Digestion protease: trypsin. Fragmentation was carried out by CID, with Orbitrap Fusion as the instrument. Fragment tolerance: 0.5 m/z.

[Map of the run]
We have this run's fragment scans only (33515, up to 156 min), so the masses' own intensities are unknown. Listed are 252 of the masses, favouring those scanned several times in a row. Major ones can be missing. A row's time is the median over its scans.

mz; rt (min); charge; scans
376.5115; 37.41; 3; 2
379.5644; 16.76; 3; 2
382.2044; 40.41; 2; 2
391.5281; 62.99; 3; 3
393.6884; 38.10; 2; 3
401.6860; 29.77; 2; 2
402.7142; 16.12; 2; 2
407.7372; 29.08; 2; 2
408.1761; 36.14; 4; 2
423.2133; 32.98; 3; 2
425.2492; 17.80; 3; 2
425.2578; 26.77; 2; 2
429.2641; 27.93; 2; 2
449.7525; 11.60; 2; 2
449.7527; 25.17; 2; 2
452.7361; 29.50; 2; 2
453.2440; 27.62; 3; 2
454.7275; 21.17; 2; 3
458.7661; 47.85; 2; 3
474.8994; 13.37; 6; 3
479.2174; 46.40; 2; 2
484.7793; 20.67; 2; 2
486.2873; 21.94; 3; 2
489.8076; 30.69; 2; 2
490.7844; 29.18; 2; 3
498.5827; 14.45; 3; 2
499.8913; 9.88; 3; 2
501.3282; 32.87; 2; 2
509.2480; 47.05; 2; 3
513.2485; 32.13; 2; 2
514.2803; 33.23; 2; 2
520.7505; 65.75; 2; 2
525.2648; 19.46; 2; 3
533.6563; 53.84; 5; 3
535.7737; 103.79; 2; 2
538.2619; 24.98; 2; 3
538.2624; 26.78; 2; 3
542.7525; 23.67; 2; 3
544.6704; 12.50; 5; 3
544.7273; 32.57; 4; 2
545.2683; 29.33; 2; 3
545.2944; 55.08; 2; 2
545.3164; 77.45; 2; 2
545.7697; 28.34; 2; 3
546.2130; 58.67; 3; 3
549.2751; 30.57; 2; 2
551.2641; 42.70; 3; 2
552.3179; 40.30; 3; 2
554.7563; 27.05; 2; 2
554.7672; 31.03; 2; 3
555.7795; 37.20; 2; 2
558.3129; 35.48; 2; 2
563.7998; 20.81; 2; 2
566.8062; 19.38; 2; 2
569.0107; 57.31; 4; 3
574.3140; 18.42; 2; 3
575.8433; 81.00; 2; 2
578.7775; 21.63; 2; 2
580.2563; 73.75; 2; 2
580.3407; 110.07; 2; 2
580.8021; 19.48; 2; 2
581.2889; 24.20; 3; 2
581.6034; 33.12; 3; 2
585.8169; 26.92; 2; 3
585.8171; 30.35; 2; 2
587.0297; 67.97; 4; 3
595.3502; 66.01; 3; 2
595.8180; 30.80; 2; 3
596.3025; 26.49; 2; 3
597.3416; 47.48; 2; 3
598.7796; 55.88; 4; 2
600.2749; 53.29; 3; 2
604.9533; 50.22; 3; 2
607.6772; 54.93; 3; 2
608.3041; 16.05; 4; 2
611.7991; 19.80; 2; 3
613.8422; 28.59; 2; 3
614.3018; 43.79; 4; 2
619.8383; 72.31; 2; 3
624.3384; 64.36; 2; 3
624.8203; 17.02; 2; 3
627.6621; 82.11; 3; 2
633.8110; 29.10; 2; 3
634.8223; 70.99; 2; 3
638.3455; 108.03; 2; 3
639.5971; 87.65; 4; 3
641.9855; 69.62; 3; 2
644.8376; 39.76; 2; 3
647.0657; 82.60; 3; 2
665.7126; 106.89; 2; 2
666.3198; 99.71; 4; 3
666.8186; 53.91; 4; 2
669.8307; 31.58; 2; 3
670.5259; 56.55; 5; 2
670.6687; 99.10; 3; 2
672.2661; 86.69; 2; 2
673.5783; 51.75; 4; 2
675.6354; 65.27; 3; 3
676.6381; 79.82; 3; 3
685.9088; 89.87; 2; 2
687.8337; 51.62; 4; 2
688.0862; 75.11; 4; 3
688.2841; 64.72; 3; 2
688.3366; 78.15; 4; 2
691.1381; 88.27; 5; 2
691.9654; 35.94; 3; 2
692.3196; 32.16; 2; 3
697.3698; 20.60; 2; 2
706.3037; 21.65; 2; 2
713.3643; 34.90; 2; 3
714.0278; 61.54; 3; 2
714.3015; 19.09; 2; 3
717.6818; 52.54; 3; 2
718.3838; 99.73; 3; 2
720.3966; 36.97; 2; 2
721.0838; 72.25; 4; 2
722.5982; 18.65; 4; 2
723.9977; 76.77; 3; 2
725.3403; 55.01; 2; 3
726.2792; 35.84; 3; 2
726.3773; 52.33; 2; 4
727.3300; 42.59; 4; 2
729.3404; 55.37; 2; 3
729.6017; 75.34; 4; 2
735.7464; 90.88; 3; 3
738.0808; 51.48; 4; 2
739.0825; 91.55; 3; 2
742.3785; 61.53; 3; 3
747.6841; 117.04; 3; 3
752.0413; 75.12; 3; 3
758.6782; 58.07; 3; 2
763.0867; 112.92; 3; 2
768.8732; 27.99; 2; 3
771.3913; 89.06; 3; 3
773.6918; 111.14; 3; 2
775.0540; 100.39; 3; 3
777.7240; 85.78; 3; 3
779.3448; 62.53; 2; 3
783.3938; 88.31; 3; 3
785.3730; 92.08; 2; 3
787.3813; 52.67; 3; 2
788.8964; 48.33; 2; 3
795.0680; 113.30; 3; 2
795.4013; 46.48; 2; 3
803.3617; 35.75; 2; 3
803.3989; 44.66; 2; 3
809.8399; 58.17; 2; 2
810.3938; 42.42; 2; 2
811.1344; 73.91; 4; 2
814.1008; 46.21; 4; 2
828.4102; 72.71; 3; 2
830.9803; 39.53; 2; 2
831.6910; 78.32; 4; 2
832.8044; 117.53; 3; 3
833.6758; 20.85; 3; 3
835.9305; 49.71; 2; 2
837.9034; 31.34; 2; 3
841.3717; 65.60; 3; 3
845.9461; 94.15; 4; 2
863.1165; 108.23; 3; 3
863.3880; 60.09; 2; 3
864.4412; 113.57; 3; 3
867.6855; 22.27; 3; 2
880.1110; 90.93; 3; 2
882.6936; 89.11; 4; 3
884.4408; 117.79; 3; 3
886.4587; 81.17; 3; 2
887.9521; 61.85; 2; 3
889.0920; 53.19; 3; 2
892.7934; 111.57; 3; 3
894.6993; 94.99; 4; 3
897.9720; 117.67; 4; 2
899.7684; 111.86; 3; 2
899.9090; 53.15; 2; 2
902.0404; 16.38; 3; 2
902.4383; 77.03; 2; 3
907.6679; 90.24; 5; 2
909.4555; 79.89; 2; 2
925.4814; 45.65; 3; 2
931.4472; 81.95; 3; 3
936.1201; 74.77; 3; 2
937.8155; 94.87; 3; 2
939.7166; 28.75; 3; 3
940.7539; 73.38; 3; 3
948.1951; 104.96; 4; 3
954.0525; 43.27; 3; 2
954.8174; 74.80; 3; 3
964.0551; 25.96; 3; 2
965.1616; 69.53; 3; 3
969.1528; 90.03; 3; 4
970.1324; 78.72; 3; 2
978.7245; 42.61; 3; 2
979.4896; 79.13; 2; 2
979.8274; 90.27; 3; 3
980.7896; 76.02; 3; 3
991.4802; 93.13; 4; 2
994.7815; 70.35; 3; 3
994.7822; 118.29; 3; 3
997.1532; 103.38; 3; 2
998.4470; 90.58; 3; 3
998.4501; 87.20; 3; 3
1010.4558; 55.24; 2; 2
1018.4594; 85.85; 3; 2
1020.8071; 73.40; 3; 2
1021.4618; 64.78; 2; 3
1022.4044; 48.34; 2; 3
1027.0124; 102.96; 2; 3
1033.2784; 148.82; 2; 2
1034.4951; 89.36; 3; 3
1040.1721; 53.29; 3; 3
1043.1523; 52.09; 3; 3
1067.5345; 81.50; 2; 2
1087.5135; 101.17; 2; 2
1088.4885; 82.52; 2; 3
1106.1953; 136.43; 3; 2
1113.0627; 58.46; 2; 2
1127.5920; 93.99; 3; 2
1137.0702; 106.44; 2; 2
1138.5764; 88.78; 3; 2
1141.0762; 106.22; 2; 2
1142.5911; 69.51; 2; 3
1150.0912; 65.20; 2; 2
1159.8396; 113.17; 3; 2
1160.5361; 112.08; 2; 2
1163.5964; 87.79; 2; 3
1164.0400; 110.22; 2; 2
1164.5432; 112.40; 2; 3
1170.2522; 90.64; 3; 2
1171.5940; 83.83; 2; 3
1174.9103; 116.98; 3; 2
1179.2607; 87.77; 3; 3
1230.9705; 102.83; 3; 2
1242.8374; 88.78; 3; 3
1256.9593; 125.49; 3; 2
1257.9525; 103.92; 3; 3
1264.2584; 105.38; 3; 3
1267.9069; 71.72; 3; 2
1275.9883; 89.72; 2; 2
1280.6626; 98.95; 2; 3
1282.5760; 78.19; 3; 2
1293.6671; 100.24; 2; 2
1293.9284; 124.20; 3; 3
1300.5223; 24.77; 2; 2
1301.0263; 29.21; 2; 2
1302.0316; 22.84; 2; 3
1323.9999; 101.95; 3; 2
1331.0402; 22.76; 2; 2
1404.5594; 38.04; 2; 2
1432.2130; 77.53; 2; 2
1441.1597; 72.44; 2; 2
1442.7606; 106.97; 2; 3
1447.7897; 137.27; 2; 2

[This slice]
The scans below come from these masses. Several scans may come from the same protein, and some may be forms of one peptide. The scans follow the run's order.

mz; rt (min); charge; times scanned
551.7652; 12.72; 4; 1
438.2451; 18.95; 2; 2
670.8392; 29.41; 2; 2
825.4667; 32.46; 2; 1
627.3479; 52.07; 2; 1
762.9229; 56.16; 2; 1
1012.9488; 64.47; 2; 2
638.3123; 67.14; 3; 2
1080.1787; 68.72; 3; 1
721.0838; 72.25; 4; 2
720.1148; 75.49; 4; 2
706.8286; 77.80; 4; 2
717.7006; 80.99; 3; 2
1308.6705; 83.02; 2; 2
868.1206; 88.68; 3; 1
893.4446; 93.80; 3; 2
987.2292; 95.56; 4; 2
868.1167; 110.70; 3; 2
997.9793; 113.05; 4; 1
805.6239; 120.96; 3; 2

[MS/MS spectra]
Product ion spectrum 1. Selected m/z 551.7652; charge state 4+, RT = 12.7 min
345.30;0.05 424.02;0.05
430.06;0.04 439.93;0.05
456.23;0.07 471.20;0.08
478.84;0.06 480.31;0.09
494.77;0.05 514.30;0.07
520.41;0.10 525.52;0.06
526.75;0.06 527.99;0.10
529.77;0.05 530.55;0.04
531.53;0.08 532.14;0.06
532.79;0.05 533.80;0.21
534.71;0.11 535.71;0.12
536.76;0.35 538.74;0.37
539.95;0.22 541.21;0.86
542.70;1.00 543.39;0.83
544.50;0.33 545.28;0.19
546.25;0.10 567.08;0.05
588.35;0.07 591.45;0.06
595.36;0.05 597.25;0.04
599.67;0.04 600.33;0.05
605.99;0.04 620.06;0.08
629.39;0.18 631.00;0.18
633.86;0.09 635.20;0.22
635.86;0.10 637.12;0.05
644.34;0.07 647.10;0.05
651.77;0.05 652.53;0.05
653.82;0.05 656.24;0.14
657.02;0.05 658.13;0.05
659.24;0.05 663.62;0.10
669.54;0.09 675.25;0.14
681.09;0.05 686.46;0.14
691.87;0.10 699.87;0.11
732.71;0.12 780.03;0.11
Peptide call: [+43.0058]-HNSYTC[+57.0215]EATHKTSTSPIVK
Estimated probability: 85%
Assignments: 456.23 [y4] | 543.39 [y5] | 644.34 [y6] | 635.86 [y12 2+] | 699.87 [y13 2+] | 780.03 [y14 2+] | 544.50 [y5 isotope]

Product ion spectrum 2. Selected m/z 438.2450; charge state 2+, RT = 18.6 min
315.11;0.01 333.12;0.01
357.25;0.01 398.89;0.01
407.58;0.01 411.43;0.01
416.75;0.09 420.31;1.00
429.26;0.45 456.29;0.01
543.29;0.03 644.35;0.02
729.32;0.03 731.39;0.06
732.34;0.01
Peptide call: [+43.0058]-TSTSPIVK
Estimated probability: 90%
Assignments: 543.29 [y5] | 644.35 [y6] | 731.39 [y7] | 333.12 [b3] | 420.31 [b4] | 729.32 [b7] | 315.11 [b3-H2O] | 429.26 [parent-H2O 2+] | 732.34 [y7 isotope]

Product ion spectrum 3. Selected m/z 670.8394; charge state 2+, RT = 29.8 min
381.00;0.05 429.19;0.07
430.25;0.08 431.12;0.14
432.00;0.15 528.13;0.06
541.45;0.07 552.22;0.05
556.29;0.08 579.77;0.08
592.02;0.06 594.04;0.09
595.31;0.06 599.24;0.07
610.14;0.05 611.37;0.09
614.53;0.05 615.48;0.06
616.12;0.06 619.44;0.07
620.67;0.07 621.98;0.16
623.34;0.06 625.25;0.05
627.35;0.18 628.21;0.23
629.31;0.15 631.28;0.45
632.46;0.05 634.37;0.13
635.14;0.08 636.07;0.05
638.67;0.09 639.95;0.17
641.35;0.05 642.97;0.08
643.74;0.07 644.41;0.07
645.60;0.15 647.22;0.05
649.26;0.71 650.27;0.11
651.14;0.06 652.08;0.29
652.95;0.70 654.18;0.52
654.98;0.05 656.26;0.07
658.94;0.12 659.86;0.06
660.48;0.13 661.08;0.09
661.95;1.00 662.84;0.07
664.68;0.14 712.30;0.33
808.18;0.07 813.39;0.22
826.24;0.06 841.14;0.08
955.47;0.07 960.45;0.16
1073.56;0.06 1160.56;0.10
Peptide call: [+43.0058]-HSIFTPQTNPR
Estimated probability: 80%
Assignments: 712.30 [y6] | 813.39 [y7] | 960.45 [y8] | 1073.56 [y9] | 1160.56 [y10] | 528.13 [b4] | 629.31 [b5] | 955.47 [b8] | 661.95 [parent-H2O 2+]

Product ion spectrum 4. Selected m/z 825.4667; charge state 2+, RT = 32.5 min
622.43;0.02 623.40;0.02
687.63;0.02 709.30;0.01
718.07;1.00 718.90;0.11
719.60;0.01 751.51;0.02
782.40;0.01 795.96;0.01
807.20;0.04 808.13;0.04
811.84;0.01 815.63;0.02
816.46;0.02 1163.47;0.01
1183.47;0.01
Peptide call: NKIIIAETWLSSFK
Estimated probability: 60%
Assignments: nothing assigned

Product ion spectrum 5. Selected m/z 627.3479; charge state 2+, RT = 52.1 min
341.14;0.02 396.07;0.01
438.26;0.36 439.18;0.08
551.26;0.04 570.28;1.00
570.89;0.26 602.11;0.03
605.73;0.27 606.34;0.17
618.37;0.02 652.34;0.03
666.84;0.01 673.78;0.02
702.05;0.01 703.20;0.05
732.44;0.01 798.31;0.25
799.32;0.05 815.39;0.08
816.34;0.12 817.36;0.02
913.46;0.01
Peptide call: [+43.0058]-APQVYTIPPPK
Estimated probability: 85%
Assignments: 341.14 [y3] | 438.26 [y4] | 551.26 [y5] | 652.34 [y6] | 815.39 [y7] | 570.28 [y10 2+] | 439.18 [b4] | 602.11 [b5] | 703.20 [b6] | 816.34 [b7] | 913.46 [b8] | 798.31 [b7-H2O] | 618.37 [parent-H2O 2+] | 817.36 [b7 isotope]

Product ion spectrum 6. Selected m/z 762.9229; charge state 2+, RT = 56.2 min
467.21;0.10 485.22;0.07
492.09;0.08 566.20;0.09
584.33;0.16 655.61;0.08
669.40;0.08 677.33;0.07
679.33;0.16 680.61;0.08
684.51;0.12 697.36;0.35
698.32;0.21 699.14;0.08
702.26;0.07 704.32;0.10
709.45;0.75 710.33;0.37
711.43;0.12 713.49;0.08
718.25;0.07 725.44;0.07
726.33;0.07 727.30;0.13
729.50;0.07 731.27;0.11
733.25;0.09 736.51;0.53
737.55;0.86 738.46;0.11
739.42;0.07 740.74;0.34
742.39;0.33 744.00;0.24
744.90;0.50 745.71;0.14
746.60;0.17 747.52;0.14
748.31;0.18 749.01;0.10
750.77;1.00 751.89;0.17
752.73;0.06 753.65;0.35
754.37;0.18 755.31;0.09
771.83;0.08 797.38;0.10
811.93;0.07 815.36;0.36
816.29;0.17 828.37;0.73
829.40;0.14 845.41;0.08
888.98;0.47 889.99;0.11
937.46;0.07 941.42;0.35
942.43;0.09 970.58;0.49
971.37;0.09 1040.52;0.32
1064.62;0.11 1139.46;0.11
Peptide call: unknown

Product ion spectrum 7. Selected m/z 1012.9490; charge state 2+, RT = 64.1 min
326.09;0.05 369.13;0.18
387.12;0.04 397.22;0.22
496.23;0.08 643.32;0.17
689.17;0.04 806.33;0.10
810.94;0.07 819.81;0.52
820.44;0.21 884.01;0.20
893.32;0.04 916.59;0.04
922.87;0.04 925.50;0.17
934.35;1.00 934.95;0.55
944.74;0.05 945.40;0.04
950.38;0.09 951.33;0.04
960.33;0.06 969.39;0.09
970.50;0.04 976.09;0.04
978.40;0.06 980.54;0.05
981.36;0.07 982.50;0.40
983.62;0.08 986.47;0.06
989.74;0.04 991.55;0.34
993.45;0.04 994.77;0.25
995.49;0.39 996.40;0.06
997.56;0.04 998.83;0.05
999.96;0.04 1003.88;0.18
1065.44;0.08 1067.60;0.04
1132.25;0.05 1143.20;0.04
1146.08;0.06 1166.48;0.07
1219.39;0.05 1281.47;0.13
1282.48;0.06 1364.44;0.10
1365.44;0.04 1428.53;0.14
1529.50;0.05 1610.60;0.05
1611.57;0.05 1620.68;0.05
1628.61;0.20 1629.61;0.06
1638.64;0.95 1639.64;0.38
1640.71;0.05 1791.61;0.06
Peptide call: [+43.0058]-NTQPIM[+15.9949]DTDGSYFVYSK
Estimated probability: 90%
Assignments: 397.22 [y3] | 496.23 [y4] | 643.32 [y5] | 806.33 [y6] | 893.32 [y7] | 950.38 [y8] | 1065.44 [y9] | 1166.48 [y10] | 1281.47 [y11] | 1428.53 [y12] | 1638.64 [y14] | 819.81 [y14 2+] | 884.01 [y15 2+] | 934.35 [y16 2+] | 387.12 [b3] | 960.33 [b8] | 1132.25 [b10] | 1219.39 [b11] | 1529.50 [b13] | 1628.61 [b14] | 1791.61 [b15] | 1620.68 [y14-H2O] | 925.50 [y16-H2O 2+] | 369.13 [b3-H2O] | 1364.44 [b12-H2O] | 1610.60 [b14-H2O] | 1003.88 [parent-H2O 2+] | 951.33 [y8 isotope] | 1282.48 [y11 isotope] | 1629.61 [b14 isotope] | 1639.64 [y14 isotope]

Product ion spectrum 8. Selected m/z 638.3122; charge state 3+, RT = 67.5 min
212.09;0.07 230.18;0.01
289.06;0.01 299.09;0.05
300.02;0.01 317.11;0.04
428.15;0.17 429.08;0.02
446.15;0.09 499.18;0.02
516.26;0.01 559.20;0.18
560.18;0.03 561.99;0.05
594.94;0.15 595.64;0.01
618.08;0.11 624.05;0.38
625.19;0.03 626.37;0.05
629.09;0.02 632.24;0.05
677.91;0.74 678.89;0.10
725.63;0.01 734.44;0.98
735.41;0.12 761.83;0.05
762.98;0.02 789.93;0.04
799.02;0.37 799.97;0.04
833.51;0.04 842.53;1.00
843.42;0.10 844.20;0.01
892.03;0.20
Peptide call: [+43.0058]-SVSELPIM[+15.9949]HQDWLNGK
Estimated probability: 40%
Assignments: 677.91 [y11 2+] | 734.44 [y12 2+] | 799.02 [y13 2+] | 842.53 [y14 2+] | 561.99 [y14 3+] | 892.03 [y15 2+] | 594.94 [y15 3+] | 230.18 [b2] | 317.11 [b3] | 446.15 [b4] | 559.20 [b5] | 833.51 [y14-H2O 2+] | 212.09 [b2-H2O] | 299.09 [b3-H2O] | 428.15 [b4-H2O] | 429.08 [b4-H2O isotope] | 560.18 [b5 isotope]

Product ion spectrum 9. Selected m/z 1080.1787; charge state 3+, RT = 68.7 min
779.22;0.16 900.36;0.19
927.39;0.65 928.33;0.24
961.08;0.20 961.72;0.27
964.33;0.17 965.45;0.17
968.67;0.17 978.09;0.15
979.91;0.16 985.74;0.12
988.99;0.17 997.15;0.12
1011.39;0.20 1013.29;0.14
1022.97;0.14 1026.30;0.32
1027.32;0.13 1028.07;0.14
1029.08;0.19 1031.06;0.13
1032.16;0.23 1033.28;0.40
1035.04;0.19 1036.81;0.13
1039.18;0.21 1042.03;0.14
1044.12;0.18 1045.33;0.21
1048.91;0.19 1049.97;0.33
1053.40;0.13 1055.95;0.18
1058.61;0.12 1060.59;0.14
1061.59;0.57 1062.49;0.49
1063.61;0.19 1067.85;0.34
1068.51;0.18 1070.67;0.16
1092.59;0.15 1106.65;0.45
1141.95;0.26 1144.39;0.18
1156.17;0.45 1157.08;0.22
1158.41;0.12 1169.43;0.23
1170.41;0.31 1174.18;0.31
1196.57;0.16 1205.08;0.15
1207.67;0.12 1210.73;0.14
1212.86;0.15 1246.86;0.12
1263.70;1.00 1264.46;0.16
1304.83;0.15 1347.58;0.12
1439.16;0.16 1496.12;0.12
Peptide call: ISRVEAEDLGVYYC[+57.0215]FQGSHVPYTFGGGTK as its M+1 isotope
Estimated probability: 35%
Other contenders: ISRVEAEDLGVYYC[+57.0215]FQ[+0.9840]GSHVPYTFGGGTK (15%)
Assignments for the first candidate: 927.39 [y9] | 1026.30 [y10] | 1035.04 [y18 2+] | 900.36 [b8] | 1106.65 [b19 2+] | 1156.17 [b20 2+] | 1053.40 [b10-NH3] | 1013.29 [b9 or y27 3+] | 1169.43 [b11 or y21 2+] | 928.33 [y9 isotope] | 1027.32 [y10 isotope]

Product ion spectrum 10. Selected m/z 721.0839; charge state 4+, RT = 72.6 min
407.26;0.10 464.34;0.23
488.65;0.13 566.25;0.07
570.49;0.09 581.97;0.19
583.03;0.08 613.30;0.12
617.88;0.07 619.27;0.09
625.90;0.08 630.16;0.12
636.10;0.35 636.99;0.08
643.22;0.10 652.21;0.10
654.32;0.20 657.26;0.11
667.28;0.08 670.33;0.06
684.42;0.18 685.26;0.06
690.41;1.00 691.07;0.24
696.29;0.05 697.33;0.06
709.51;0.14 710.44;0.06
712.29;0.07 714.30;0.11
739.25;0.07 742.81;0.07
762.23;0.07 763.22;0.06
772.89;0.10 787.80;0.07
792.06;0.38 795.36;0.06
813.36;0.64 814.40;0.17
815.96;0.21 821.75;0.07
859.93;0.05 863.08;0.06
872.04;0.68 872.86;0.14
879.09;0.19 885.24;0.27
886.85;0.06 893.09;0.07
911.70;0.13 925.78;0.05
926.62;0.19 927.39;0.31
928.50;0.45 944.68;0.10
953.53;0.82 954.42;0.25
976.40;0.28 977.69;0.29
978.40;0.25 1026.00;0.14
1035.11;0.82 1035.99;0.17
Peptide call: VEAEDLGVYYC[+57.0215]FQGSHVPYTFGGGTK
Estimated probability: 99%
Assignments: 566.25 [y6] | 667.28 [y7] | 927.39 [y9] | 464.34 [y9 2+] | 625.90 [y12 2+] | 654.32 [y13 2+] | 792.06 [y15 2+] | 872.04 [y16 2+] | 953.53 [y17 2+] | 636.10 [y17 3+] | 1035.11 [y18 2+] | 690.41 [y18 3+] | 885.24 [y24 3+] | 657.26 [b6] | 714.30 [b7] | 813.36 [b8] | 976.40 [b9] | 787.80 [b13 2+] | 859.93 [b15 2+] | 928.50 [b16 2+] | 978.40 [b17 2+] | 696.29 [b7-H2O] | 795.36 [b8-H2O] | 814.40 [b8 isotope]

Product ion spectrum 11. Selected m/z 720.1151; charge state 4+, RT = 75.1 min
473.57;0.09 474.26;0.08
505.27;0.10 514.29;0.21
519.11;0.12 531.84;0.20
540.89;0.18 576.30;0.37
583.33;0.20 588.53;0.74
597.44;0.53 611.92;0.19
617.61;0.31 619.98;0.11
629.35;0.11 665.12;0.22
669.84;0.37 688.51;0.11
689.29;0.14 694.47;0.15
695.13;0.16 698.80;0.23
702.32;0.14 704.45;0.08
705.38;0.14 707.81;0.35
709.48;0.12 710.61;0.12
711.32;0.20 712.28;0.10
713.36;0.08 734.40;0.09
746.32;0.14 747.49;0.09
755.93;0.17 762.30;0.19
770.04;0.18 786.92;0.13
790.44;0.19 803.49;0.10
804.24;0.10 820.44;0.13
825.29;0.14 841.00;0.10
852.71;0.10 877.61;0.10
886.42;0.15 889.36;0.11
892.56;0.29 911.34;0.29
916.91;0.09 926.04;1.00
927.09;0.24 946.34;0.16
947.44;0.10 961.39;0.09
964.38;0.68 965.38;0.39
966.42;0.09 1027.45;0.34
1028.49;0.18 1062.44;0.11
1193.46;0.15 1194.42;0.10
Peptide call: TTPPSVYPLAPGSAAQTN[+0.9840]SM[+15.9949]VTLGC[+57.0215]LVK
Estimated probability: 65%
Other contenders: TTPPSVYPLAPGSAAQ[+0.9840]TNSM[+15.9949]VTLGC[+57.0215]LVK (30%)
Assignments for the first candidate: 576.30 [y5] | 689.29 [y6] | 790.44 [y7] | 889.36 [y8] | 619.98 [y11 2+] | 877.61 [y17 2+] | 926.04 [y18 2+] | 961.39 [y19 2+] | 583.33 [b6] | 746.32 [b7] | 1027.45 [b10] | 820.44 [b17 2+] | 519.11 [y4 or y9 2+] | 770.04 [y14 2+ or b16 2+] | 1028.49 [b10 isotope]

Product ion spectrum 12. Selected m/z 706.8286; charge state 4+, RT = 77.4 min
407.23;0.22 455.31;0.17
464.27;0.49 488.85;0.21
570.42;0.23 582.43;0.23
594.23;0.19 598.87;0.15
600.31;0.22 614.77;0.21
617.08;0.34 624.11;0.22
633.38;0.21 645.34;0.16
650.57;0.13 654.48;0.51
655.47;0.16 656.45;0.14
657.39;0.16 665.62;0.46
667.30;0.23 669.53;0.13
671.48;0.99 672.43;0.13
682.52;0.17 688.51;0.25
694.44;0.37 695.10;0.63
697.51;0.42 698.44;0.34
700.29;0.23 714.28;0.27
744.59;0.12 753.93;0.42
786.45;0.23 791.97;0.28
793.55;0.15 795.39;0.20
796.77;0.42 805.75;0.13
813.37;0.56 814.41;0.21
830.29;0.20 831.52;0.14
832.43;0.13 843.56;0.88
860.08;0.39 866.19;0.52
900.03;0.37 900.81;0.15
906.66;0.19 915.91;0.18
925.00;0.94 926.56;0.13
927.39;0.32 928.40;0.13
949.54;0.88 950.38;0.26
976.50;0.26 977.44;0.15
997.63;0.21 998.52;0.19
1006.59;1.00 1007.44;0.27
Against scan 10, this peptide measures about 57.02 Da lighter. Shared peaks include scan 10's b6, b7, b8, b9, y7, y9, y13 2+ and y15 2+. Shifted by that mass, divided by the ion's charge: that scan's b16 2+ to 900.03, b17 2+ to 949.54, y16 2+ to 843.56, y17 2+ to 925.00, y17 3+ to 617.08.
Peptide call: VEAEDLGVYYCFQGSHVPYTFGGGTK
Estimated probability: 99%
Assignments: 667.30 [y7] | 830.29 [y8] | 927.39 [y9] | 582.43 [y11 2+] | 654.48 [y13 2+] | 791.97 [y15 2+] | 843.56 [y16 2+] | 925.00 [y17 2+] | 617.08 [y17 3+] | 1006.59 [y18 2+] | 671.48 [y18 3+] | 866.19 [y24 3+] | 657.39 [b6] | 714.28 [b7] | 813.37 [b8] | 976.50 [b9] | 900.03 [b16 2+] | 949.54 [b17 2+] | 795.39 [b8-H2O] | 814.41 [b8 isotope] | 928.40 [y9 isotope] | 977.44 [b9 isotope]

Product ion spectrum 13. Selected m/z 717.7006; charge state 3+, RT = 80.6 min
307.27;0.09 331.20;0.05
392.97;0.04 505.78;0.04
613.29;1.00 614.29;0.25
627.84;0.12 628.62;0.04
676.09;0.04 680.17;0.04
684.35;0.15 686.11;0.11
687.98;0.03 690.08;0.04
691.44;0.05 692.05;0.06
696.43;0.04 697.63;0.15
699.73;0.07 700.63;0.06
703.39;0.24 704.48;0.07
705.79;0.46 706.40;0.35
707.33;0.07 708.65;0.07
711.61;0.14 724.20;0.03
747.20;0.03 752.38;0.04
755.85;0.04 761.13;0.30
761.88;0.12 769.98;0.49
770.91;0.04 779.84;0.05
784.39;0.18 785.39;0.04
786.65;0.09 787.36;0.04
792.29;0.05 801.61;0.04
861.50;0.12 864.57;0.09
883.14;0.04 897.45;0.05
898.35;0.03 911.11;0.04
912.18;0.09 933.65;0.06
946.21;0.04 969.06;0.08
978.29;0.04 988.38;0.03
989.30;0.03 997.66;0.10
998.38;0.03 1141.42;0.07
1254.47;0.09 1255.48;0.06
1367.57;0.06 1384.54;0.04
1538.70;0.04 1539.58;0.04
Peptide call: NGNTYLEWYLQRPGQSPK
Estimated probability: 90%
Assignments: 331.20 [y3] | 613.29 [y6] | 307.27 [y6 2+] | 897.45 [y8] | 505.78 [y9 2+] | 801.61 [y13 2+] | 883.14 [y14 2+] | 933.65 [y15 2+] | 792.29 [b7] | 978.29 [b8] | 1141.42 [b9] | 1254.47 [b10] | 627.84 [b10 2+] | 692.05 [b11 2+] | 1538.70 [b12] | 769.98 [b12 2+] | 911.11 [b15 2+] | 752.38 [y7-NH3] | 761.13 [b12-H2O 2+] | 711.61 [parent-H2O 3+] | 614.29 [y6 isotope] | 898.35 [y8 isotope] | 1255.48 [b10 isotope] | 1539.58 [b12 isotope]

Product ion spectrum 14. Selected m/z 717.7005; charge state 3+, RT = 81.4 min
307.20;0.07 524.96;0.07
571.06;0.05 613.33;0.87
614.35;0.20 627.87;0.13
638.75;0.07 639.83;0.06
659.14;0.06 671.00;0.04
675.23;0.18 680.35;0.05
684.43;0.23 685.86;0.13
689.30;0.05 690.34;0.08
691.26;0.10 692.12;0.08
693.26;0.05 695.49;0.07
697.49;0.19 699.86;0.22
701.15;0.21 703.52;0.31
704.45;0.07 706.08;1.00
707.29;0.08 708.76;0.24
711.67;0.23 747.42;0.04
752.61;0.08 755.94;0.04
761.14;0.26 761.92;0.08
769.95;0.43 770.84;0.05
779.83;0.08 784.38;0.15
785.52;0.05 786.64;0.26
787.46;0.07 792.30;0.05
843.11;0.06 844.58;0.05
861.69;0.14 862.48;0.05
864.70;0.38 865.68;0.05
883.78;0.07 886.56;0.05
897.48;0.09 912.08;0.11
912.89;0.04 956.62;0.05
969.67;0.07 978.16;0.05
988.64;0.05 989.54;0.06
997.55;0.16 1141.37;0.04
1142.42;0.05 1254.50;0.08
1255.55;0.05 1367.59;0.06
Peptide call: no reliable match

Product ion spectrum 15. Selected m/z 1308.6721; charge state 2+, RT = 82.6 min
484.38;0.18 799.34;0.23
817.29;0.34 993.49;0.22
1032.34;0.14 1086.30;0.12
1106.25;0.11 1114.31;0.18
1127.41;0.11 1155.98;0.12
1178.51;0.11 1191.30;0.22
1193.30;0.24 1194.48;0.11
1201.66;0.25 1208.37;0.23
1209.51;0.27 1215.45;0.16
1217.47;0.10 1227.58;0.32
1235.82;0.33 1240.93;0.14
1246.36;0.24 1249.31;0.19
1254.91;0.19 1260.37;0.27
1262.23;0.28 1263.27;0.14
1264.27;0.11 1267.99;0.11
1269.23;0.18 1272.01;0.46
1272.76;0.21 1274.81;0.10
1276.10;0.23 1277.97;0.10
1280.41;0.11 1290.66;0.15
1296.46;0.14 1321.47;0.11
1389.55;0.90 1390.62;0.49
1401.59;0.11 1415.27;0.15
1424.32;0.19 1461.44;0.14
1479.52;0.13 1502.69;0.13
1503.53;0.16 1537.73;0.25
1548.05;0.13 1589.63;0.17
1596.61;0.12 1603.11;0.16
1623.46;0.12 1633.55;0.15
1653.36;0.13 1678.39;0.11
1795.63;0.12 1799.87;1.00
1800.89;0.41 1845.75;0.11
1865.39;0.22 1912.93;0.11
Peptide call: [+28.0313]-DVLMTQTPLSLPVSLGDQASISC[+57.0215]R
Estimated probability: 40%
Assignments: 993.49 [y9] | 1389.55 [y13] | 1502.69 [y14] | 1589.63 [y15] | 1799.87 [y17] | 817.29 [b7] | 1227.58 [b11] | 799.34 [b7-H2O] | 1209.51 [b11-H2O] | 1390.62 [y13 isotope] | 1800.89 [y17 isotope]

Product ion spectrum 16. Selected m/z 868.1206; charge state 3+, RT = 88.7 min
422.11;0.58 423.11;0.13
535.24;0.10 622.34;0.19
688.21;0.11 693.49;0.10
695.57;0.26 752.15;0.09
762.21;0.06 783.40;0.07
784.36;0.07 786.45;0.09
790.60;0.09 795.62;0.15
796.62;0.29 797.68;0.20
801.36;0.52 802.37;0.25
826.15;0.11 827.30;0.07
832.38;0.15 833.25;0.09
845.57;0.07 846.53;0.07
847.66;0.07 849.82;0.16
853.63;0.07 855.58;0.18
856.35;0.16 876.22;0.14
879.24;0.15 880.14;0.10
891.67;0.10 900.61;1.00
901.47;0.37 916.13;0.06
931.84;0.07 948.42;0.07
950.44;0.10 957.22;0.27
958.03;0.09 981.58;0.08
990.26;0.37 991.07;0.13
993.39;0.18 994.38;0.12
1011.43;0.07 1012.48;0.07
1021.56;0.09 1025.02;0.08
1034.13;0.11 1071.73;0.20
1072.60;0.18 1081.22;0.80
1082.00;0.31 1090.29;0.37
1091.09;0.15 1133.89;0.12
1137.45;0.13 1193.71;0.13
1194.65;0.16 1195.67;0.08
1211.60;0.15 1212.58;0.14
Peptide call: DILMTQTPLSLPVSLGDQASISC[+57.0215]R
Estimated probability: 85%
Assignments: 422.11 [y3] | 535.24 [y4] | 622.34 [y5] | 693.49 [y6] | 993.39 [y9] | 1193.71 [y11] | 695.57 [y13 2+] | 752.15 [y14 2+] | 795.62 [y15 2+] | 900.61 [y17 2+] | 796.62 [b15-H2O 2+] | 786.45 [b7-NH3 or y15-H2O 2+] | 891.67 [b17 2+ or y17-H2O 2+] | 423.11 [y3 isotope] | 994.38 [y9 isotope]

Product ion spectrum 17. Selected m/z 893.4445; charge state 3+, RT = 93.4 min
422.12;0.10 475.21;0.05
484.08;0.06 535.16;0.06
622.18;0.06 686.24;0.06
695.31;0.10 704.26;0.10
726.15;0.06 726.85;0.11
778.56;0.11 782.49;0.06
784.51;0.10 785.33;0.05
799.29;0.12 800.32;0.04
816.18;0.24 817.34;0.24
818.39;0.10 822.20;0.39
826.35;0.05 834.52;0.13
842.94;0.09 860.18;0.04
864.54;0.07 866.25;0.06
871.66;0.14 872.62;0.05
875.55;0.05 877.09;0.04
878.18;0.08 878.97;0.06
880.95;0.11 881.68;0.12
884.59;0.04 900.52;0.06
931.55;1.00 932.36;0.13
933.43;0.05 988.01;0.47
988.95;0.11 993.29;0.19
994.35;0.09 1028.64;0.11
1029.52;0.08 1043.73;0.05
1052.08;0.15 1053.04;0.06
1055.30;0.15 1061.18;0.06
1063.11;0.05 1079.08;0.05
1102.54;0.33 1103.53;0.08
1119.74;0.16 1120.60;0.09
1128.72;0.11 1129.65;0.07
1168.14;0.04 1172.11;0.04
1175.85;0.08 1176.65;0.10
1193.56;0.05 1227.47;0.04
Peptide call: [+42.0106]-DFLMTQTPLSLPVSLGDQASISC[+57.0215]R
Estimated probability: 90%
Assignments: 422.12 [y3] | 535.16 [y4] | 1193.56 [y11] | 695.31 [y13 2+] | 900.52 [y17 2+] | 1176.65 [b10] | 834.52 [b15-H2O 2+] | 993.29 [y9 or b18 2+]

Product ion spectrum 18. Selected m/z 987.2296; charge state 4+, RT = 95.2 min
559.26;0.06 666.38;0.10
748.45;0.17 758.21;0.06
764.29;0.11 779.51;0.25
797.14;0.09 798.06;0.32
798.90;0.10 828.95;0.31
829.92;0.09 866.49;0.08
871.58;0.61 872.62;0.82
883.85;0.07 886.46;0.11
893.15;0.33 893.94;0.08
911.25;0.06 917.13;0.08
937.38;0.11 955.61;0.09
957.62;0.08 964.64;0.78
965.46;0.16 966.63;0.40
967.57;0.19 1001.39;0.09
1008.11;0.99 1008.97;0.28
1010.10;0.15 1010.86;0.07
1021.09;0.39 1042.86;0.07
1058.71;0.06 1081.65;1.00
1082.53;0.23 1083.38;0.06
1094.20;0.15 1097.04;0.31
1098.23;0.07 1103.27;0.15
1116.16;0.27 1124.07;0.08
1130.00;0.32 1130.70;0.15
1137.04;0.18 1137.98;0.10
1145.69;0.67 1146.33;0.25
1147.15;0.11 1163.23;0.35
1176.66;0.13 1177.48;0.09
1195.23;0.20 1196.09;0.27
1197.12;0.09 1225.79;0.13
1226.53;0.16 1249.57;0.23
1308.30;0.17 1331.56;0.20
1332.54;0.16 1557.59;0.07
Peptide call: VTC[+57.0215]VVVDISKDDPEVQFSWFVDDVEVHTAQTQPR
Estimated probability: 98%
Assignments: 748.45 [y13 2+] | 798.06 [y14 2+] | 871.58 [y15 2+] | 964.64 [y16 2+] | 1008.11 [y17 2+] | 1081.65 [y18 2+] | 1145.69 [y19 2+] | 764.29 [y19 3+] | 1195.23 [y20 2+] | 1308.30 [y22 2+] | 872.62 [y22 3+] | 1021.09 [y26 3+] | 1058.71 [y27 3+] | 1097.04 [y28 3+] | 1130.00 [y29 3+] | 1163.23 [y30 3+] | 1196.09 [y31 3+] | 1249.57 [y32 3+] | 559.26 [b5] | 886.46 [b8] | 1331.56 [b12] | 1557.59 [b14] | 779.51 [b14 2+] | 828.95 [b15 2+] | 893.15 [b16 2+] | 966.63 [b17 2+] | 1103.27 [b19 2+] | 1176.66 [b20 2+] | 1226.53 [b21 2+] | 957.62 [b17-H2O 2+] | 1094.20 [b19-H2O 2+] | 1332.54 [b12 isotope]

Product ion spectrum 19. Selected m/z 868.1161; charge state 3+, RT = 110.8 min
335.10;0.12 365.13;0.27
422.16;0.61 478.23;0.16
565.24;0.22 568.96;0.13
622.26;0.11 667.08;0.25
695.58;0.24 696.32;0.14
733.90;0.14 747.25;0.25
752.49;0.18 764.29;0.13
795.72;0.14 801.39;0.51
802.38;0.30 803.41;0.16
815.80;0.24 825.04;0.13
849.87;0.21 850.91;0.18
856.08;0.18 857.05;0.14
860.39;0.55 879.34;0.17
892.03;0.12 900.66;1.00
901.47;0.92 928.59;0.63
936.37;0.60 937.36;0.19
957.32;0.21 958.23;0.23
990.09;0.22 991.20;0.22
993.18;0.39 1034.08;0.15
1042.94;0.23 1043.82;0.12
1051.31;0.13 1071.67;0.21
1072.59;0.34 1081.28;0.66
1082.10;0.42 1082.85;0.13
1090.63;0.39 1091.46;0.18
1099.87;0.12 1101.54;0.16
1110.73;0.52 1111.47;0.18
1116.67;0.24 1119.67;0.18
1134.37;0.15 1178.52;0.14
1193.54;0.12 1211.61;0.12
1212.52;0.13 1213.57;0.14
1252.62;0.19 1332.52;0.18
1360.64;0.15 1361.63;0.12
Same precursor as scan 16, but 22 min later. Shared peaks include scan 16's y3, y5, y9, y11, y13 2+, y15 2+ and y17 2+.
Peptide call: DILMTQTPLSLPVSLGDQASISC[+57.0215]R
Estimated probability: 85%
Assignments: 335.10 [y2] | 422.16 [y3] | 622.26 [y5] | 936.37 [y8] | 993.18 [y9] | 1193.54 [y11] | 695.58 [y13 2+] | 795.72 [y15 2+] | 900.66 [y17 2+] | 1213.57 [b11] | 991.20 [b19 2+] | 825.04 [b16-H2O 2+] | 937.36 [y8 isotope]

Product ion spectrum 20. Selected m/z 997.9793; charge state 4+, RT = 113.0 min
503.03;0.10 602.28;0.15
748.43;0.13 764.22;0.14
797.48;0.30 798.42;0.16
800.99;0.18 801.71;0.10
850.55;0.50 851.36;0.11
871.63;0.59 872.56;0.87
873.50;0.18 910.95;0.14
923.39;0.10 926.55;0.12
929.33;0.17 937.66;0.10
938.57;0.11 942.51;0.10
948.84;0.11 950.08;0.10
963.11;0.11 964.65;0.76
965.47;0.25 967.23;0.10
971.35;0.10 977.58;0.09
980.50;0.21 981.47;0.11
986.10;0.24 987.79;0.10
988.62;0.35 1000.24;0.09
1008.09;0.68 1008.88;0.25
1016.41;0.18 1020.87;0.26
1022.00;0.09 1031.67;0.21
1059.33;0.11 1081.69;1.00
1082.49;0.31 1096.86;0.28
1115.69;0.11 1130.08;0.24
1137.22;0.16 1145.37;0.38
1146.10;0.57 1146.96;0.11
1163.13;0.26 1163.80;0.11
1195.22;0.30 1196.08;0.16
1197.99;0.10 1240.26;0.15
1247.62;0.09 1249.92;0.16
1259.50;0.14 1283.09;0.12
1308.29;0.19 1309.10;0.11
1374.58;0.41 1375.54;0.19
Against scan 18, the neutral mass is about 43.00 Da heavier. The peaks in common include scan 18's y17 2+, y18 2+, y19 2+, y20 2+, y22 2+, y22 3+, y29 3+ and y30 3+. Shifted by that mass, divided by the ion's charge: that scan's b5 to 602.28, b8 to 929.33, b12 to 1374.58, b14 2+ to 800.99, b15 2+ to 850.55.
Peptide call: [+43.0058]-VTC[+57.0215]VVVDISKDDPEVQFSWFVDDVEVHTAQTQPR
Estimated probability: 80%
Assignments: 938.57 [y8] | 748.43 [y13 2+] | 871.63 [y15 2+] | 964.65 [y16 2+] | 1008.09 [y17 2+] | 1081.69 [y18 2+] | 1145.37 [y19 2+] | 1195.22 [y20 2+] | 797.48 [y20 3+] | 1308.29 [y22 2+] | 872.56 [y22 3+] | 1130.08 [y29 3+] | 1163.13 [y30 3+] | 503.03 [b4] | 602.28 [b5] | 929.33 [b8] | 1016.41 [b9] | 1374.58 [b12] | 800.99 [b14 2+] | 850.55 [b15 2+] | 1031.67 [b18 2+] | 1197.99 [b20 2+] | 1247.62 [b21 2+ or y11-H2O] | 1259.50 [b11 or y21 2+] | 1375.54 [b12 isotope]

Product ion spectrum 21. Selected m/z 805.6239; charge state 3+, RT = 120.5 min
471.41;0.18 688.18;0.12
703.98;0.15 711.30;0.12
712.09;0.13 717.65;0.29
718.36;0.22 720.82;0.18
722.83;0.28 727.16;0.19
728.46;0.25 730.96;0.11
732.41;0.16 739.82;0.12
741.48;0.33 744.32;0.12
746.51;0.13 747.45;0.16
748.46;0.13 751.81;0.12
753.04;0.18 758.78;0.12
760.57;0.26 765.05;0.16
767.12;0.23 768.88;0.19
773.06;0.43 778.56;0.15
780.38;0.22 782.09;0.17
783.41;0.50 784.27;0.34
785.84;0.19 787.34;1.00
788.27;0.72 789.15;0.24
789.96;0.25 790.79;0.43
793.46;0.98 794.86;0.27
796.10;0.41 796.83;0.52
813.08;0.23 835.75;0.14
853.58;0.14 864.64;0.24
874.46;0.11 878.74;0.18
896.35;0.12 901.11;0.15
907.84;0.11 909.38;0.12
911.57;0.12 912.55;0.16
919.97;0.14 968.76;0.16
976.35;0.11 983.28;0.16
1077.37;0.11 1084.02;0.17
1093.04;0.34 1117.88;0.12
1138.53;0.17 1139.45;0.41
Peptide call: MYHHEDDTNSDMNSDDDMSR
Estimated probability: 90%
Assignments: 744.32 [y13 2+] | 796.10 [b13 2+] | 1077.37 [b18 2+]

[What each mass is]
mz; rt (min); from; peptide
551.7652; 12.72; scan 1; [+43.0058]-HNSYTC[+57.0215]EATHKTSTSPIVK
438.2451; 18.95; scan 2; [+43.0058]-TSTSPIVK
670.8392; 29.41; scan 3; [+43.0058]-HSIFTPQTNPR (uncertain)
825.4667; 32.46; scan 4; NKIIIAETWLSSFK (uncertain)
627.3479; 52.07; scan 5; [+43.0058]-APQVYTIPPPK
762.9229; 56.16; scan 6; no label
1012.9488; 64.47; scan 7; [+43.0058]-NTQPIM[+15.9949]DTDGSYFVYSK
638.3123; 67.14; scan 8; [+43.0058]-SVSELPIM[+15.9949]HQDWLNGK (only a guess)
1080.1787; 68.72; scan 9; ISRVEAEDLGVYYC[+57.0215]FQGSHVPYTFGGGTK as its M+1 isotope (only a guess)
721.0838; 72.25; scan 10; VEAEDLGVYYC[+57.0215]FQGSHVPYTFGGGTK
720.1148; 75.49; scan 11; TTPPSVYPLAPGSAAQTN[+0.9840]SM[+15.9949]VTLGC[+57.0215]LVK (site uncertain)
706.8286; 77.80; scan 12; VEAEDLGVYYCFQGSHVPYTFGGGTK
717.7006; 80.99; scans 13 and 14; NGNTYLEWYLQRPGQSPK
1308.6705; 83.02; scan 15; [+28.0313]-DVLMTQTPLSLPVSLGDQASISC[+57.0215]R (only a guess)
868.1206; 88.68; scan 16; DILMTQTPLSLPVSLGDQASISC[+57.0215]R
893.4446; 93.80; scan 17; [+42.0106]-DFLMTQTPLSLPVSLGDQASISC[+57.0215]R
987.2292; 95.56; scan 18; VTC[+57.0215]VVVDISKDDPEVQFSWFVDDVEVHTAQTQPR
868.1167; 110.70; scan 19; DILMTQTPLSLPVSLGDQASISC[+57.0215]R
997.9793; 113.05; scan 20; [+43.0058]-VTC[+57.0215]VVVDISKDDPEVQFSWFVDDVEVHTAQTQPR (uncertain)
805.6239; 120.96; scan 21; MYHHEDDTNSDMNSDDDMSR